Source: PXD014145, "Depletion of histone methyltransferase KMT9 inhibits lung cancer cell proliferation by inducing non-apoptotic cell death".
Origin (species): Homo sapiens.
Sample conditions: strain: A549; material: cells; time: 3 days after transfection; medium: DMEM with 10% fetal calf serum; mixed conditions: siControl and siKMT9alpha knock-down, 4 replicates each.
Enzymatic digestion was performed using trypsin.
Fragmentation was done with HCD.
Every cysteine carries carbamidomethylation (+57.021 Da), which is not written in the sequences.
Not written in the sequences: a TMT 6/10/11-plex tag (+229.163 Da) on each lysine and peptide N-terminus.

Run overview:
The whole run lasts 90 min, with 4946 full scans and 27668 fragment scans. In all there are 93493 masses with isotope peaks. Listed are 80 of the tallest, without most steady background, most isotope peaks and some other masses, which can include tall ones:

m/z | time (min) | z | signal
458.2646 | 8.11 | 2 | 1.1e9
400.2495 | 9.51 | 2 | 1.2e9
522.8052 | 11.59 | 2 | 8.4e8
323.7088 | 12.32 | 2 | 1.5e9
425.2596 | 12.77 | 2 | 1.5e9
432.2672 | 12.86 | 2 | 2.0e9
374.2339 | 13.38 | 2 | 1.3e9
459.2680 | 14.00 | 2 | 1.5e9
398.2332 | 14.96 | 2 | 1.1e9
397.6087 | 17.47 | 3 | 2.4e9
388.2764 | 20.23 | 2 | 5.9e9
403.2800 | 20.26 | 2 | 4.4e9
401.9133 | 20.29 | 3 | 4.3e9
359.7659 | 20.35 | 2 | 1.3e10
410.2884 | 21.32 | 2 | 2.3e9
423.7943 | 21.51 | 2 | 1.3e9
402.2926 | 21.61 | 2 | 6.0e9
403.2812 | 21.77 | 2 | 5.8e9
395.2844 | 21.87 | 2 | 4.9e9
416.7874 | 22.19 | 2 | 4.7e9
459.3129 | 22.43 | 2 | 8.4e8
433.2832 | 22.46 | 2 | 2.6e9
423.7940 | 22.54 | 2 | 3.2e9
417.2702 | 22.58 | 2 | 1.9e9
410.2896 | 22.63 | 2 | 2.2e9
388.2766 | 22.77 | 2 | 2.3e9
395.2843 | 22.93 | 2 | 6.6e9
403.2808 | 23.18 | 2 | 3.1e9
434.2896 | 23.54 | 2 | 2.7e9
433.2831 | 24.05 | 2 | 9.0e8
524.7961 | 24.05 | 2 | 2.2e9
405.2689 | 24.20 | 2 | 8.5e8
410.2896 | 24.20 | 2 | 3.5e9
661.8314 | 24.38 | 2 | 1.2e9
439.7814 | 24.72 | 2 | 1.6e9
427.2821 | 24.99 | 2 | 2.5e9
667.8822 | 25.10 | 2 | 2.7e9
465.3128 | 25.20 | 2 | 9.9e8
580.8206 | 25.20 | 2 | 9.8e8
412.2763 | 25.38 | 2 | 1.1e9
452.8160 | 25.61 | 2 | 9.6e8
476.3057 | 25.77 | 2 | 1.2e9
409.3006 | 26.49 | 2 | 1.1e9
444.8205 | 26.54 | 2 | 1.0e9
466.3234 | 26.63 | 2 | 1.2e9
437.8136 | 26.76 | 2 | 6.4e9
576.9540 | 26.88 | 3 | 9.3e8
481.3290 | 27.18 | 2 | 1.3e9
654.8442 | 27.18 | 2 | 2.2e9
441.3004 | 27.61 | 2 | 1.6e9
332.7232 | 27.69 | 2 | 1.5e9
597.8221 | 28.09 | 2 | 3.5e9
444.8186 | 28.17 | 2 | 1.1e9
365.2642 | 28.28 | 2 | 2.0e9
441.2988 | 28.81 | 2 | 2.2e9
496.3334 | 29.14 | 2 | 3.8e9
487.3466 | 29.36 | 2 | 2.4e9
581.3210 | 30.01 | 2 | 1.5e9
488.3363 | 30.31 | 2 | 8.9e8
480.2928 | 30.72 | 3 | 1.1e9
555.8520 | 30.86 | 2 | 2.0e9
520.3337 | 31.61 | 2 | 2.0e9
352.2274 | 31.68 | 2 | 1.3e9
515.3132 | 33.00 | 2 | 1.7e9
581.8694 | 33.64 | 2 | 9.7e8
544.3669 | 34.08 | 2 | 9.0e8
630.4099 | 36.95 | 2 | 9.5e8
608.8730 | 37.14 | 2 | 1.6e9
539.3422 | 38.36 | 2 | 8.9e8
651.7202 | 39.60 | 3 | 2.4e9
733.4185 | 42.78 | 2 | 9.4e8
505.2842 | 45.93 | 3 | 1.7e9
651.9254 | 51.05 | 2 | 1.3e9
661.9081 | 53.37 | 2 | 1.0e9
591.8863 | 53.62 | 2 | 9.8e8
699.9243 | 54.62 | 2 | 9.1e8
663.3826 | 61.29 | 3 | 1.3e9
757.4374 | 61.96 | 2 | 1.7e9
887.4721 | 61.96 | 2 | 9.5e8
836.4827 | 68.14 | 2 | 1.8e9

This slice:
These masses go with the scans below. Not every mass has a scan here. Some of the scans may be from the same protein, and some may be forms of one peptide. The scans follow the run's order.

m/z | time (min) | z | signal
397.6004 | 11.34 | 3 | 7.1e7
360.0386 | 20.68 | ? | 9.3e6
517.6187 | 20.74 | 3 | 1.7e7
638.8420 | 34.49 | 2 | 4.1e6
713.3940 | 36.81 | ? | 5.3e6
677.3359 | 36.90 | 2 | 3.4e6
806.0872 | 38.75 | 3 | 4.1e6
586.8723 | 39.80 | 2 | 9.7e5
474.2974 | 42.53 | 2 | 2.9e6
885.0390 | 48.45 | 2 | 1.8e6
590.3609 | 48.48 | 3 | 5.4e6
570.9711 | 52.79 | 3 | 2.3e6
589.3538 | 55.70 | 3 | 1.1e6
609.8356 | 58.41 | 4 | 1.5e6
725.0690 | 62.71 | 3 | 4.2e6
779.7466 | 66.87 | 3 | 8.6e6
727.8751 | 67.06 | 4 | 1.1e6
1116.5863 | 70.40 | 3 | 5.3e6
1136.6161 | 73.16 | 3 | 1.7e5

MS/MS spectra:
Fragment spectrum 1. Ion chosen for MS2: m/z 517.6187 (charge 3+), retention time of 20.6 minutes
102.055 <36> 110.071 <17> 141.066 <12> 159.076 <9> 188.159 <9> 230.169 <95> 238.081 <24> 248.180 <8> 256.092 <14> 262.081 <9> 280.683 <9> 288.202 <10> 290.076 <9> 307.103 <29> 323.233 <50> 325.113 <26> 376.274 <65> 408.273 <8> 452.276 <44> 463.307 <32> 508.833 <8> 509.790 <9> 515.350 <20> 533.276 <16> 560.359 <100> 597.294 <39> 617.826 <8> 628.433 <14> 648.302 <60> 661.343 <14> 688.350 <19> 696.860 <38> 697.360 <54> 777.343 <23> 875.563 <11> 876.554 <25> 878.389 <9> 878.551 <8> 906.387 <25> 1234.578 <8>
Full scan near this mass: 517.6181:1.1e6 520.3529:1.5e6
Labelled peaks:
* 376.274 = y_1
* 323.233 = y_3++
* 452.276 = y_5++
* 509.790 = y_6++
* 617.826 = y_8++
* 533.276 = b_3
* 648.302 = b_4
* 777.343 = b_5
* 906.387 = b_6
* 515.350 = y_2-NH3
* 628.433 = y_3-NH3
* 878.389 = a_6
* 102.055 = imm(E)
* 230.169 = whole tag
Plausible peptides:
1. SSEDEELRK (prob. 99%)
From: Serine/threonine-protein phosphatase 1 regulatory subunit 10 (PPP1R10, Q96QC0)

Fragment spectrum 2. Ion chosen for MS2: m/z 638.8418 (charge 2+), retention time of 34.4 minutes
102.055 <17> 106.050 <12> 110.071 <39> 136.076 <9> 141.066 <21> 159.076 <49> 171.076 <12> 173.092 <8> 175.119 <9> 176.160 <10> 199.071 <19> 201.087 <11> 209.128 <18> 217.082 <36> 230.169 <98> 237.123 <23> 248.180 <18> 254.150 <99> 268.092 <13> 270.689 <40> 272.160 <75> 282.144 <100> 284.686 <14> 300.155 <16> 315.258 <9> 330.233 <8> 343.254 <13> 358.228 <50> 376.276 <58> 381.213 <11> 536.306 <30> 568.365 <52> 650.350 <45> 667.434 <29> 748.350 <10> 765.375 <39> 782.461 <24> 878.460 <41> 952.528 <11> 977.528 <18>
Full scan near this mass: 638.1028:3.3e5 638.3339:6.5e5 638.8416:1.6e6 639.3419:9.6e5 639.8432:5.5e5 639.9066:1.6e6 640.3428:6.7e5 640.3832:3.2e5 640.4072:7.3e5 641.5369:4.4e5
Labelled peaks:
* 106.050 = y_1
* 358.228 = b_1
* 568.365 = b_3
* 667.434 = b_4
* 782.461 = b_5
* 217.082 = y_2-H2O
* 952.528 = b_7-H2O
* 330.233 = a_1
* 102.055 = imm(E)
* 230.169 = whole tag
Plausible peptides:
1. QPIVDTSAES at M+1 (prob. 90%)
From: Rapamycin-insensitive companion of mTOR (RICTOR, Q6R327)

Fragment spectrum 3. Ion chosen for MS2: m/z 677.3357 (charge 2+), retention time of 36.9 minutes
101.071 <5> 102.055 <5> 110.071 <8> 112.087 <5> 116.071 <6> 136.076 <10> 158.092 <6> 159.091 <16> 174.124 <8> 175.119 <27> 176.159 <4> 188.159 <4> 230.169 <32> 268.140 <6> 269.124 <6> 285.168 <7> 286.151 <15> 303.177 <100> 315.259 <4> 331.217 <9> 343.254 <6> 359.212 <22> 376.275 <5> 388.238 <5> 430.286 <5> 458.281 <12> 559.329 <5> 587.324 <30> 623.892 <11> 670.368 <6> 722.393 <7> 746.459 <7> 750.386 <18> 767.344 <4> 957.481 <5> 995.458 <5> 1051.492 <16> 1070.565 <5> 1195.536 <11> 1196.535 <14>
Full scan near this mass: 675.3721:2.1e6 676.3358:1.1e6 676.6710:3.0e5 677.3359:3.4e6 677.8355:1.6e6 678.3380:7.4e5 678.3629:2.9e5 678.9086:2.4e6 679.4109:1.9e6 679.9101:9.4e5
Labelled peaks:
* 175.119 = y_1
* 303.177 = y_2
* 767.344 = y_5
* 995.458 = y_7
* 359.212 = b_1
* 458.281 = b_2
* 587.324 = b_3
* 750.386 = b_4
* 1051.492 = b_6
* 158.092 = y_1-NH3
* 285.168 = y_2-H2O
* 286.151 = y_2-NH3
* 331.217 = a_1
* 430.286 = a_2
* 559.329 = a_3
* 722.393 = a_4
* 101.071 = imm(Q)
* 102.055 = imm(E)
* 112.087 = imm(R-NH3)
* 136.076 = imm(Y)
* 159.091 = imm(W)
* 230.169 = whole tag
Plausible peptides:
1. EVEYWDQR (prob. 99%)
From: EEF1A lysine methyltransferase 4 (EEF1AKMT4, P0DPD7) (or a close relative)

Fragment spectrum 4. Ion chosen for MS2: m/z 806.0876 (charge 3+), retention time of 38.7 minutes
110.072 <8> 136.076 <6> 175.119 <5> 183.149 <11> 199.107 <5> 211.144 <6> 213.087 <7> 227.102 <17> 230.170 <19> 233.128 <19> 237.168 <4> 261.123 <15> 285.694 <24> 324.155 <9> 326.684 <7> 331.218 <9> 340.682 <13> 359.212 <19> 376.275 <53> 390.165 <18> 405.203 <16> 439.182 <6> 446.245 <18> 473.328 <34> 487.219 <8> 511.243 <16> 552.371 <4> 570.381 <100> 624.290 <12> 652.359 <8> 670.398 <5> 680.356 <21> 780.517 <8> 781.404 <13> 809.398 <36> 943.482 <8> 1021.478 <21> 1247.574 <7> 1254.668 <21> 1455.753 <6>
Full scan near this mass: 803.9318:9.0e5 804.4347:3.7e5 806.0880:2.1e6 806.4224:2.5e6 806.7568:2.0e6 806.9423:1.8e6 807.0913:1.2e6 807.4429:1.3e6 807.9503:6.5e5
Labelled peaks:
* 376.275 = y_1
* 473.328 = y_2
* 237.168 = y_2++
* 570.381 = y_3
* 285.694 = y_3++
* 780.517 = y_5
* 359.212 = b_1
* 446.245 = b_2
* 680.356 = b_4
* 340.682 = b_4++
* 809.398 = b_5
* 405.203 = b_5++
* 1021.478 = b_7
* 511.243 = b_7++
* 1247.574 = b_9
* 624.290 = b_9++
* 552.371 = y_3-H2O
* 331.218 = a_1
* 652.359 = a_4
* 781.404 = a_5
* 183.149 = int(PI-CO)
* 199.107 = int(EP-CO)
* 211.144 = int(PI)
* 213.087 = int(PD)
* 227.102 = int(EP)
* 233.128 = int(PY-CO)
* 261.123 = int(PY)
* 324.155 = int(PEP)
* 390.165 = int(EPY)
* 439.182 = int(EPDP)
* 487.219 = int(PEPY)
* 110.072 = imm(H)
* 136.076 = imm(Y)
* 230.170 = whole tag
Plausible peptides:
1. ESPHEPDPEPYEPIPPK (prob. 99%)
From: Serine/threonine-protein phosphatase 1 regulatory subunit 10 (PPP1R10, Q96QC0)

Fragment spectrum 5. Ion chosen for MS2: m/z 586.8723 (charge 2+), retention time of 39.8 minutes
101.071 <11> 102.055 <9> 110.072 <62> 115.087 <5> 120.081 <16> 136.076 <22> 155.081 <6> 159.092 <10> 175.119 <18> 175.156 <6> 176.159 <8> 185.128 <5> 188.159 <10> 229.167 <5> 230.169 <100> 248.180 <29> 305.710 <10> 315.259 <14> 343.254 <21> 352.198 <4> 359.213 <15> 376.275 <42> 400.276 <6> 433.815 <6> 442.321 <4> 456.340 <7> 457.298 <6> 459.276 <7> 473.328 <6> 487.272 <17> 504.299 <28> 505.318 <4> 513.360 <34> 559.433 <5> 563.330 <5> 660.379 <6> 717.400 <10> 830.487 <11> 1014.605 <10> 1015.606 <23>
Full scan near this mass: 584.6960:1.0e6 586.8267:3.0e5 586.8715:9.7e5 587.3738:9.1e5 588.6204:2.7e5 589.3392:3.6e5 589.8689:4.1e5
Labelled peaks:
* 175.119 = y_1
* 563.330 = y_5
* 660.379 = y_6
* 717.400 = y_7
* 830.487 = y_8
* 343.254 = b_1
* 456.340 = b_2
* 513.360 = b_3
* 352.198 = y_3-NH3
* 315.259 = a_1
* 230.169 = whole tag
Plausible peptides:
1. LLGPPPPPR (prob. 99%)
From: Serine/threonine-protein phosphatase 1 regulatory subunit 10 (PPP1R10, Q96QC0)

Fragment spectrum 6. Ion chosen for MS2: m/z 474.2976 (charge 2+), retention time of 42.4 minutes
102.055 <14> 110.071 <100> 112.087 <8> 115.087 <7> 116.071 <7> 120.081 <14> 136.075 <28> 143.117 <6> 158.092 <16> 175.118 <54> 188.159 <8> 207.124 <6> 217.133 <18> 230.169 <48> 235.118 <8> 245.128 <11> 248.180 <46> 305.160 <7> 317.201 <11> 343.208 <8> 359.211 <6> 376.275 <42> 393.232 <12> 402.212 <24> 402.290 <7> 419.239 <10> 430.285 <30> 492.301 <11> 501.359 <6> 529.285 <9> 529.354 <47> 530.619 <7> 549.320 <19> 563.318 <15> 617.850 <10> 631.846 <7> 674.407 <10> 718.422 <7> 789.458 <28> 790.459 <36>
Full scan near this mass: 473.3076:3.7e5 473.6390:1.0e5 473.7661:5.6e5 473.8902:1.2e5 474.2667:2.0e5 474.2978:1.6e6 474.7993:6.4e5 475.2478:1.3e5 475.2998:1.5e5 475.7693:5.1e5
Labelled peaks: none
Plausible peptides: unknown

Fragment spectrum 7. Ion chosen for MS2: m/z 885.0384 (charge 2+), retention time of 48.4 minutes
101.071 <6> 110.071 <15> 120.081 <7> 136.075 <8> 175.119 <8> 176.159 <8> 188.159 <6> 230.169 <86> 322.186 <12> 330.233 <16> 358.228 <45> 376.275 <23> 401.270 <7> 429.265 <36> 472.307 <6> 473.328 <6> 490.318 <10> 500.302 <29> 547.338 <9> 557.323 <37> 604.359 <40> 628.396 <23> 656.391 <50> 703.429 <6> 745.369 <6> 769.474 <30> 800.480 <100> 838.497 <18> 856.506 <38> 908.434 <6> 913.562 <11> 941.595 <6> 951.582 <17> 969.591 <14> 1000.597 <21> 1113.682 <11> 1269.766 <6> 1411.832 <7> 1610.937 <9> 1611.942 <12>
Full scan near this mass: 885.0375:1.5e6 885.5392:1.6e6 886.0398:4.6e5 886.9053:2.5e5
Labelled peaks:
* 376.275 = y_1
* 490.318 = y_2
* 547.338 = y_3
* 604.359 = y_4
* 703.429 = y_5
* 800.480 = y_6
* 913.562 = y_7
* 1000.597 = y_8
* 1113.682 = y_9
* 1269.766 = y_11
* 1411.832 = y_13
* 358.228 = b_1
* 429.265 = b_2
* 500.302 = b_3
* 557.323 = b_4
* 656.391 = b_5
* 769.474 = b_6
* 856.506 = b_7
* 969.591 = b_8
* 838.497 = b_7-H2O
* 951.582 = b_8-H2O
* 330.233 = a_1
* 401.270 = a_2
* 472.307 = a_3
* 628.396 = a_5
* 941.595 = a_8
* 101.071 = imm(Q)
* 230.169 = whole tag
Plausible peptides:
1. QAAGVISLPVGGNK (prob. 99%)
From: RNA-binding protein 15 (RBM15, Q96T37)

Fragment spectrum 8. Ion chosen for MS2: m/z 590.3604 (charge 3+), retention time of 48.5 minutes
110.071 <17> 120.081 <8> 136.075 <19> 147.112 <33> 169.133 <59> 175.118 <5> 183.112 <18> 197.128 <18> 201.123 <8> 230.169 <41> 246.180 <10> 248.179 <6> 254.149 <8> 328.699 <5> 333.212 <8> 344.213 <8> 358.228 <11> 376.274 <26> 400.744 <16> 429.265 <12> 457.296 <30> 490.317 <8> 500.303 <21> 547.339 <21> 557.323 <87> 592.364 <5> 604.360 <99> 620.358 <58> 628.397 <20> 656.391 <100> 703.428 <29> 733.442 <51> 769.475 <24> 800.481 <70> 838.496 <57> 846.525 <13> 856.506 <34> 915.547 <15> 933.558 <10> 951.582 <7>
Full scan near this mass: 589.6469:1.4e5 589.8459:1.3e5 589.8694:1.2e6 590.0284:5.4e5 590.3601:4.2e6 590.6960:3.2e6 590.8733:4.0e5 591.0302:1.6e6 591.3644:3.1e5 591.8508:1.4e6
Same neutral mass as scan 7, in a different charge state and at about the same time. Recurring here: scan 7's b_6, b_7, y_1, y_2, y_3, y_4, y_5 and y_6.
Labelled peaks:
* 376.274 = y_1
* 490.317 = y_2
* 547.339 = y_3
* 604.360 = y_4
* 703.428 = y_5
* 800.481 = y_6
* 400.744 = y_6++
* 358.228 = b_1
* 429.265 = b_2
* 500.303 = b_3
* 557.323 = b_4
* 656.391 = b_5
* 769.475 = b_6
* 856.506 = b_7
* 838.496 = b_7-H2O
* 951.582 = b_8-H2O
* 628.397 = a_5
* 169.133 = int(PV-CO)
* 183.112 = int(IS-H2O)
* 197.128 = int(PV)
* 201.123 = int(IS)
* 254.149 = int(PVG)
* 230.169 = whole tag
Plausible peptides:
1. QAAGVISLPVGGNK (prob. 99%)
From: RNA-binding protein 15 (RBM15, Q96T37)

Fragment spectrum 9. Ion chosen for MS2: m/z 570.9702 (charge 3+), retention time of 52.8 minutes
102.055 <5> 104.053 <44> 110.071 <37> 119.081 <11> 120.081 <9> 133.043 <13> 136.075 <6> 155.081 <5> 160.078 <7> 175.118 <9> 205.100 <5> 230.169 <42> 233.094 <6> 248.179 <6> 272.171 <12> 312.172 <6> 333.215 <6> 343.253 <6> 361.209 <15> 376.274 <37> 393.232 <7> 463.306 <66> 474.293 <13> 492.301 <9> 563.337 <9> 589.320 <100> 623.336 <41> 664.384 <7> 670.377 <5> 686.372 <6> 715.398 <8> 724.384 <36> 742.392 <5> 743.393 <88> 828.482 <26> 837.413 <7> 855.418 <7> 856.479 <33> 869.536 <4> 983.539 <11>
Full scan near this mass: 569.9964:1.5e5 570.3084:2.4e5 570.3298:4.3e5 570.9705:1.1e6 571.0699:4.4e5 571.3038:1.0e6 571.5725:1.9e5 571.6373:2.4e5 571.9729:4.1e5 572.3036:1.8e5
Labelled peaks:
* 376.274 = y_1
* 463.306 = y_2
* 623.336 = y_3
* 312.172 = y_3++
* 724.384 = y_4
* 855.418 = y_5
* 361.209 = b_1
* 474.293 = b_2
* 589.320 = b_3
* 686.372 = b_4
* 743.393 = b_5
* 856.479 = b_6
* 837.413 = y_5-H2O
* 333.215 = a_1
* 715.398 = a_5
* 828.482 = a_6
* 155.081 = int(PG)
* 205.100 = int(MT-CO)
* 233.094 = int(MT)
* 104.053 = imm(M)
* 133.043 = imm(C(cam))
* 230.169 = whole tag
Plausible peptides:
1. MLDPGLMTCSK (prob. 99%)
From: CCAAT/enhancer-binding protein zeta (CEBPZ, Q03701)

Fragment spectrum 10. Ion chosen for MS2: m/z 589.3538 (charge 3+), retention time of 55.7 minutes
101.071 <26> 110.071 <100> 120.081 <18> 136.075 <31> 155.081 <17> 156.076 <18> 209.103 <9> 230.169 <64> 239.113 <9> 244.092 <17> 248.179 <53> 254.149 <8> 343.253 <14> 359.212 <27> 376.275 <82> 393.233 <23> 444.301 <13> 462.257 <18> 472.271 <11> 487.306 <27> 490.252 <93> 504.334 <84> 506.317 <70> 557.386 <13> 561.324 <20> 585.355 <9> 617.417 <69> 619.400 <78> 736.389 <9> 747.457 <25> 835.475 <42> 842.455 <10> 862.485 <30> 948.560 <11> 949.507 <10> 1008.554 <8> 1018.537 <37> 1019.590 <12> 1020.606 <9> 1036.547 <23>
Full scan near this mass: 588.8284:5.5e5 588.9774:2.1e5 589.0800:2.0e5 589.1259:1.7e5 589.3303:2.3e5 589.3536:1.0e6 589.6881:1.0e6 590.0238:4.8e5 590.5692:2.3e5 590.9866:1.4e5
Labelled peaks:
* 376.275 = y_1
* 504.334 = y_2
* 617.417 = y_3
* 1019.590 = y_7
* 393.233 = b_1
* 506.317 = b_2
* 619.400 = b_3
* 747.457 = b_4
* 862.485 = b_5
* 1036.547 = b_7
* 487.306 = y_2-NH3
* 1018.537 = b_7-H2O
* 1008.554 = a_7
* 244.092 = int(QD)
* 101.071 = imm(Q)
* 136.075 = imm(Y)
* 230.169 = whole tag
Plausible peptides:
1. YLIQDSSILQK (prob. 99%)
From: Rapamycin-insensitive companion of mTOR (RICTOR, Q6R327)

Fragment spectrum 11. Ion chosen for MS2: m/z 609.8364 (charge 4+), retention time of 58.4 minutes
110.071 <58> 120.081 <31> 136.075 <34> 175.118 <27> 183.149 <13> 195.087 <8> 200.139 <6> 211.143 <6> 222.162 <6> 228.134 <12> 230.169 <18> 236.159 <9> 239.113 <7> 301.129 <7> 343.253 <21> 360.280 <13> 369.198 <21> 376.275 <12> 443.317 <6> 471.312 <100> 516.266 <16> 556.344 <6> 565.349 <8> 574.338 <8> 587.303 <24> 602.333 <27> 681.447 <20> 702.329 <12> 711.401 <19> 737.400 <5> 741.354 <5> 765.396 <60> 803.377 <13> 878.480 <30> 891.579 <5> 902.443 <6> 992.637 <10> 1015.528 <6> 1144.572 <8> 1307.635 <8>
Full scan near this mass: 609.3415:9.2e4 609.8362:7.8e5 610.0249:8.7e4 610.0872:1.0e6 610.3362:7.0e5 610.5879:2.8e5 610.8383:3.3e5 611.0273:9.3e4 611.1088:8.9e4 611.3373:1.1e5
Labelled peaks:
* 175.118 = y_1
* 369.198 = y_3
* 516.266 = y_4
* 587.303 = y_5
* 702.329 = y_6
* 803.377 = y_7
* 902.443 = y_8
* 1015.528 = y_9
* 1144.572 = y_10
* 1307.635 = y_11
* 343.253 = b_1
* 471.312 = b_2
* 681.447 = b_4
* 891.579 = b_6
* 992.637 = b_7
* 565.349 = b_8++
* 711.401 = b_10++
* 556.344 = b_8-H2O++
* 443.317 = a_2
* 183.149 = int(PL-CO)
* 195.087 = int(GH)
* 211.143 = int(PL)
* 239.113 = int(TH)
* 301.129 = int(HY)
* 741.354 = int(PLTHYE)
* 110.071 = imm(H)
* 120.081 = imm(F)
* 136.075 = imm(Y)
* 230.169 = whole tag
Plausible peptides:
1. LQPLPLTHYELVTDAFGHR (prob. 99%)
From: RNA-binding protein 15 (RBM15, Q96T37)

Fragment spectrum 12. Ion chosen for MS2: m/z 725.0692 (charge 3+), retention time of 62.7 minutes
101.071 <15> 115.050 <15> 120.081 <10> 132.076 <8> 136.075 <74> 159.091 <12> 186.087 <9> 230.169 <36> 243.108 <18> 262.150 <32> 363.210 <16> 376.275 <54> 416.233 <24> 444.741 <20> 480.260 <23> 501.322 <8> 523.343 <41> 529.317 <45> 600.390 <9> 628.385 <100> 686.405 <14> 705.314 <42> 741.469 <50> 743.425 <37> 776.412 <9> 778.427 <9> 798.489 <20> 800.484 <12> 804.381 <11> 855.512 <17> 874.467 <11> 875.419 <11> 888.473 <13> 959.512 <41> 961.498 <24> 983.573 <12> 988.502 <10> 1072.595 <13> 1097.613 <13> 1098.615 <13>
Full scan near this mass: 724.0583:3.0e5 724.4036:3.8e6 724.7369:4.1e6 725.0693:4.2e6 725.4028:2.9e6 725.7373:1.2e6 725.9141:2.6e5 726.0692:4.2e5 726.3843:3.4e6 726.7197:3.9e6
Labelled peaks:
* 262.150 = y_2
* 705.314 = y_7
* 804.381 = y_8
* 875.419 = y_9
* 988.502 = y_10
* 888.473 = b_7
* 959.512 = b_8
* 1072.595 = b_9
* 136.075 = imm(Y)
* 230.169 = whole tag
Plausible peptides:
1. VAGPNGYAILLAVPGSSDSR (prob. 90%)
From: RNA-binding protein 15 (RBM15, Q96T37)

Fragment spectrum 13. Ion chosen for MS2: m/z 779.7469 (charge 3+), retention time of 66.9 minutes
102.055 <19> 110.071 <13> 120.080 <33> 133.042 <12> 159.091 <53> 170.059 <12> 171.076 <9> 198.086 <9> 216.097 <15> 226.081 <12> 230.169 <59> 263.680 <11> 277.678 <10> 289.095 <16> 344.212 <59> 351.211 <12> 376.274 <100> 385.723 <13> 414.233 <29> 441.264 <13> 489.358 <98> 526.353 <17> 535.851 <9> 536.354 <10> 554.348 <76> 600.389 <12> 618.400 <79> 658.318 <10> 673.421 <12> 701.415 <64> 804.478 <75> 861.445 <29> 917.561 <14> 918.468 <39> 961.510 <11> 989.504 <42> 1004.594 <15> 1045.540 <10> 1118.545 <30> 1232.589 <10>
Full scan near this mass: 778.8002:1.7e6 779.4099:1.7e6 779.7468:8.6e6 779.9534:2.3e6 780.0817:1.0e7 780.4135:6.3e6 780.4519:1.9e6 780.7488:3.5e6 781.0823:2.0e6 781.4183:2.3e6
Labelled peaks:
* 376.274 = y_1
* 489.358 = y_2
* 618.400 = y_3
* 804.478 = y_4
* 917.561 = y_5
* 1004.594 = y_6
* 344.212 = b_1
* 441.264 = b_2
* 554.348 = b_3
* 701.415 = b_4
* 861.445 = b_5
* 918.468 = b_6
* 989.504 = b_7
* 1118.545 = b_8
* 1232.589 = b_9
* 600.389 = y_3-H2O
* 526.353 = a_3
* 673.421 = a_4
* 961.510 = a_7
* 198.086 = int(NT-H2O)
* 216.097 = int(NT)
* 289.095 = int(CGA)
* 102.055 = imm(E)
* 120.080 = imm(F)
* 133.042 = imm(C(cam))
* 159.091 = imm(W)
* 230.169 = whole tag
Plausible peptides:
1. NPLFCGAENTSLWELK (prob. 99%)
From: CCAAT/enhancer-binding protein zeta (CEBPZ, Q03701)

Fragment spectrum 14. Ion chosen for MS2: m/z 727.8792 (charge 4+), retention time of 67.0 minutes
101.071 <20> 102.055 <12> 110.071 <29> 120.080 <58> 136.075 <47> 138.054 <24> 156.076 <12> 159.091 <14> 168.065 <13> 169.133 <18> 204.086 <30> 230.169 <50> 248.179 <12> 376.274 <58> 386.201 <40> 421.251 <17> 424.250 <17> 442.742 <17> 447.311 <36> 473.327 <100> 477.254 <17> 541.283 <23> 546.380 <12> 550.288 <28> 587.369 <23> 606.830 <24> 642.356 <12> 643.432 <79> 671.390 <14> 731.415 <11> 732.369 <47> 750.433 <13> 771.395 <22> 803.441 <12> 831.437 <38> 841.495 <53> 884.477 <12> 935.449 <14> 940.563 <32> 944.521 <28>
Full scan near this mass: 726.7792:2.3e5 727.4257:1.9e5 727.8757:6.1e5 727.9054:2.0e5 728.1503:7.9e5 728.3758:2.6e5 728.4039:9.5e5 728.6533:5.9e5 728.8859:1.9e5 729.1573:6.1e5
Labelled peaks:
* 376.274 = y_1
* 473.327 = y_2
* 587.369 = y_3
* 750.433 = y_4
* 424.250 = b_2
* 642.356 = b_4
* 771.395 = b_5
* 386.201 = b_5++
* 884.477 = b_6
* 442.742 = b_6++
* 550.288 = b_8++
* 606.830 = b_9++
* 477.254 = b_7-H2O++
* 541.283 = b_8-H2O++
* 101.071 = imm(Q)
* 102.055 = imm(E)
* 110.071 = imm(H)
* 120.080 = imm(F)
* 136.075 = imm(Y)
* 230.169 = whole tag
Plausible peptides:
1. GHFAELSQLLEM[Oxidation]LNDSQYNPK (prob. 99%)
From: ATP-dependent RNA helicase DDX24 (DDX24, Q9GZR7)

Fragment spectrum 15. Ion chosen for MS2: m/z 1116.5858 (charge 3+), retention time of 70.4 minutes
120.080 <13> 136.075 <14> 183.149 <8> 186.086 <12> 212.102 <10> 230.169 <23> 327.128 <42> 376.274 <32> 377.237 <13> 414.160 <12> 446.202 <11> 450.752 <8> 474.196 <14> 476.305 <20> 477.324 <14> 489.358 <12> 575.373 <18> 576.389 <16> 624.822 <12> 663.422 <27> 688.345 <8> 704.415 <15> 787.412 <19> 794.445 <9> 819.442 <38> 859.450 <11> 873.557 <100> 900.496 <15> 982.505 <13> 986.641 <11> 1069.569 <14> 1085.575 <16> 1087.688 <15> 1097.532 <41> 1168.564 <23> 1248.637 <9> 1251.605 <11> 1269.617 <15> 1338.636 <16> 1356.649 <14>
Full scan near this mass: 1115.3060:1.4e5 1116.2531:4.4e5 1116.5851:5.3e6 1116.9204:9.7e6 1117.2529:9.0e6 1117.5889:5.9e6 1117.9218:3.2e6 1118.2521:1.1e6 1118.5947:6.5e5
Labelled peaks:
* 376.274 = y_1
* 489.358 = y_2
* 576.389 = y_3
* 663.422 = y_4
* 873.557 = y_6
* 986.641 = y_7
* 1087.688 = y_8
* 377.237 = b_1
* 476.305 = b_2
* 575.373 = b_3
* 704.415 = b_4
* 819.442 = b_5
* 982.505 = b_6
* 1097.532 = b_7
* 1168.564 = b_8
* 1269.617 = b_9
* 1356.649 = b_10
* 1251.605 = b_9-H2O
* 1338.636 = b_10-H2O
* 186.086 = int(GQ)
* 212.102 = int(PN)
* 327.128 = int(PND)
* 414.160 = int(SPND)
* 474.196 = int(PNDF)
* 120.080 = imm(F)
* 136.075 = imm(Y)
* 230.169 = whole tag
Plausible peptides:
1. FVVEDYDATSPNDFVGQFTLPLSSLK (prob. 99%)
From: 1-phosphatidylinositol 4,5-bisphosphate phosphodiesterase delta-3 (PLCD3, Q8N3E9)

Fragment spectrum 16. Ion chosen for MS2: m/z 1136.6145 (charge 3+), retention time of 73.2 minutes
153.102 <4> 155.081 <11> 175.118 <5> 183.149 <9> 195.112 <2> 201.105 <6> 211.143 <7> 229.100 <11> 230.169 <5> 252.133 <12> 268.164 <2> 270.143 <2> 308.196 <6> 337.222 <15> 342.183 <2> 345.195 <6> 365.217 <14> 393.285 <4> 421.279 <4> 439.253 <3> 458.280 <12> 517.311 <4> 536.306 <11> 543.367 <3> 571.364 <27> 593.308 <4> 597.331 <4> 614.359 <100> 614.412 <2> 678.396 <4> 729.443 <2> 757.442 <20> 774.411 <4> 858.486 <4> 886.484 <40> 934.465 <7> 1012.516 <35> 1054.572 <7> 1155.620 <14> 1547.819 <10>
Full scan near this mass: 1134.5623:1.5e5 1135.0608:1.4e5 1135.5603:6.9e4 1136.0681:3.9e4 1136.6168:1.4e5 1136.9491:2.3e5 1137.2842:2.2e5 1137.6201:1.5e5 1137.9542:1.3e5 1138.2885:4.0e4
Labelled peaks:
* 175.118 = y_1
* 517.311 = y_5
* 614.359 = y_6
* 1012.516 = y_9
* 1547.819 = y_14
* 774.411 = y_14++
* 345.195 = b_1
* 458.280 = b_2
* 571.364 = b_3
* 757.442 = b_4
* 886.484 = b_5
* 1054.572 = b_7
* 1155.620 = b_8
* 597.331 = y_6-NH3
* 543.367 = a_3
* 729.443 = a_4
* 858.486 = a_5
* 155.081 = int(PG)
* 183.149 = int(PL-CO)
* 195.112 = int(PP)
* 201.105 = int(PM-CO)
* 211.143 = int(PL)
* 229.100 = int(PM)
* 252.133 = int(PGP)
* 268.164 = int(GPL)
* 270.143 = int(PAT)
* 308.196 = int(PLP)
* 342.183 = int(LPM)
* 365.217 = int(PGPL)
* 421.279 = int(LPPL)
* 439.253 = int(PLID)
* 536.306 = int(PPLID)
* 593.308 = int(PGPLPM)
* 230.169 = whole tag
Plausible peptides:
1. DLLWEPATPGPLPMLPPLIDPWDPGLTAR (prob. 90%)
From: TATA box-binding protein-associated factor RNA polymerase I subunit C (TAF1C, Q15572)

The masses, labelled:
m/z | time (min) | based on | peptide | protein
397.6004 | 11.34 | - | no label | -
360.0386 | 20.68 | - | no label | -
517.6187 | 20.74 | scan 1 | SSEDEELRK | PPP1R10
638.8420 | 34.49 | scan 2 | QPIVDTSAES at M+1 | RICTOR
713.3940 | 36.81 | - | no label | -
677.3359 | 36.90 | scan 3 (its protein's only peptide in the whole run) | EVEYWDQR | EEF1AKMT4 (or a close relative) (rests on one peptide)
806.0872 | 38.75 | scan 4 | ESPHEPDPEPYEPIPPK | PPP1R10
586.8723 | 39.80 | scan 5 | LLGPPPPPR | PPP1R10
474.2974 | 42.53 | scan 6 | no label | -
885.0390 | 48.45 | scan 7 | QAAGVISLPVGGNK | RBM15
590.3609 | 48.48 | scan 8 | QAAGVISLPVGGNK | RBM15
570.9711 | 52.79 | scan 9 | MLDPGLMTCSK | CEBPZ
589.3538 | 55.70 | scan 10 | YLIQDSSILQK | RICTOR
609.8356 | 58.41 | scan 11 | LQPLPLTHYELVTDAFGHR | RBM15
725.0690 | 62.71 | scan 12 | VAGPNGYAILLAVPGSSDSR | RBM15
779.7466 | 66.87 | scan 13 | NPLFCGAENTSLWELK | CEBPZ
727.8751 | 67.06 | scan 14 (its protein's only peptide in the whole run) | GHFAELSQLLEM[Oxidation]LNDSQYNPK | DDX24 (rests on one peptide)
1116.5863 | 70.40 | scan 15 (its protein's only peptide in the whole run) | FVVEDYDATSPNDFVGQFTLPLSSLK | PLCD3 (rests on one peptide)
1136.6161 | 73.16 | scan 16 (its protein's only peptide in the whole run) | DLLWEPATPGPLPMLPPLIDPWDPGLTAR | TAF1C (rests on one peptide)

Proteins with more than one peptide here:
- Scans 1, 4 and 5: 3 peptides of Serine/threonine-protein phosphatase 1 regulatory subunit 10 (PPP1R10, Q96QC0). These scans cover residues 123-131, 502-518 and 666-674 of its 940 residues.
- Scans 2 and 10: 2 peptides of Rapamycin-insensitive companion of mTOR (RICTOR, Q6R327). These scans cover residues 109-119 and 1699-1708 of its 1708 residues.
- Scans 7, 8, 11 and 12: 3 peptides of RNA-binding protein 15 (RBM15, Q96T37). These scans cover residues 538-556, 851-870 and 899-912 of its 977 residues.
- Scans 9 and 13: 2 peptides of CCAAT/enhancer-binding protein zeta (CEBPZ, Q03701). These scans cover residues 552-562 and 702-717 of its 1054 residues.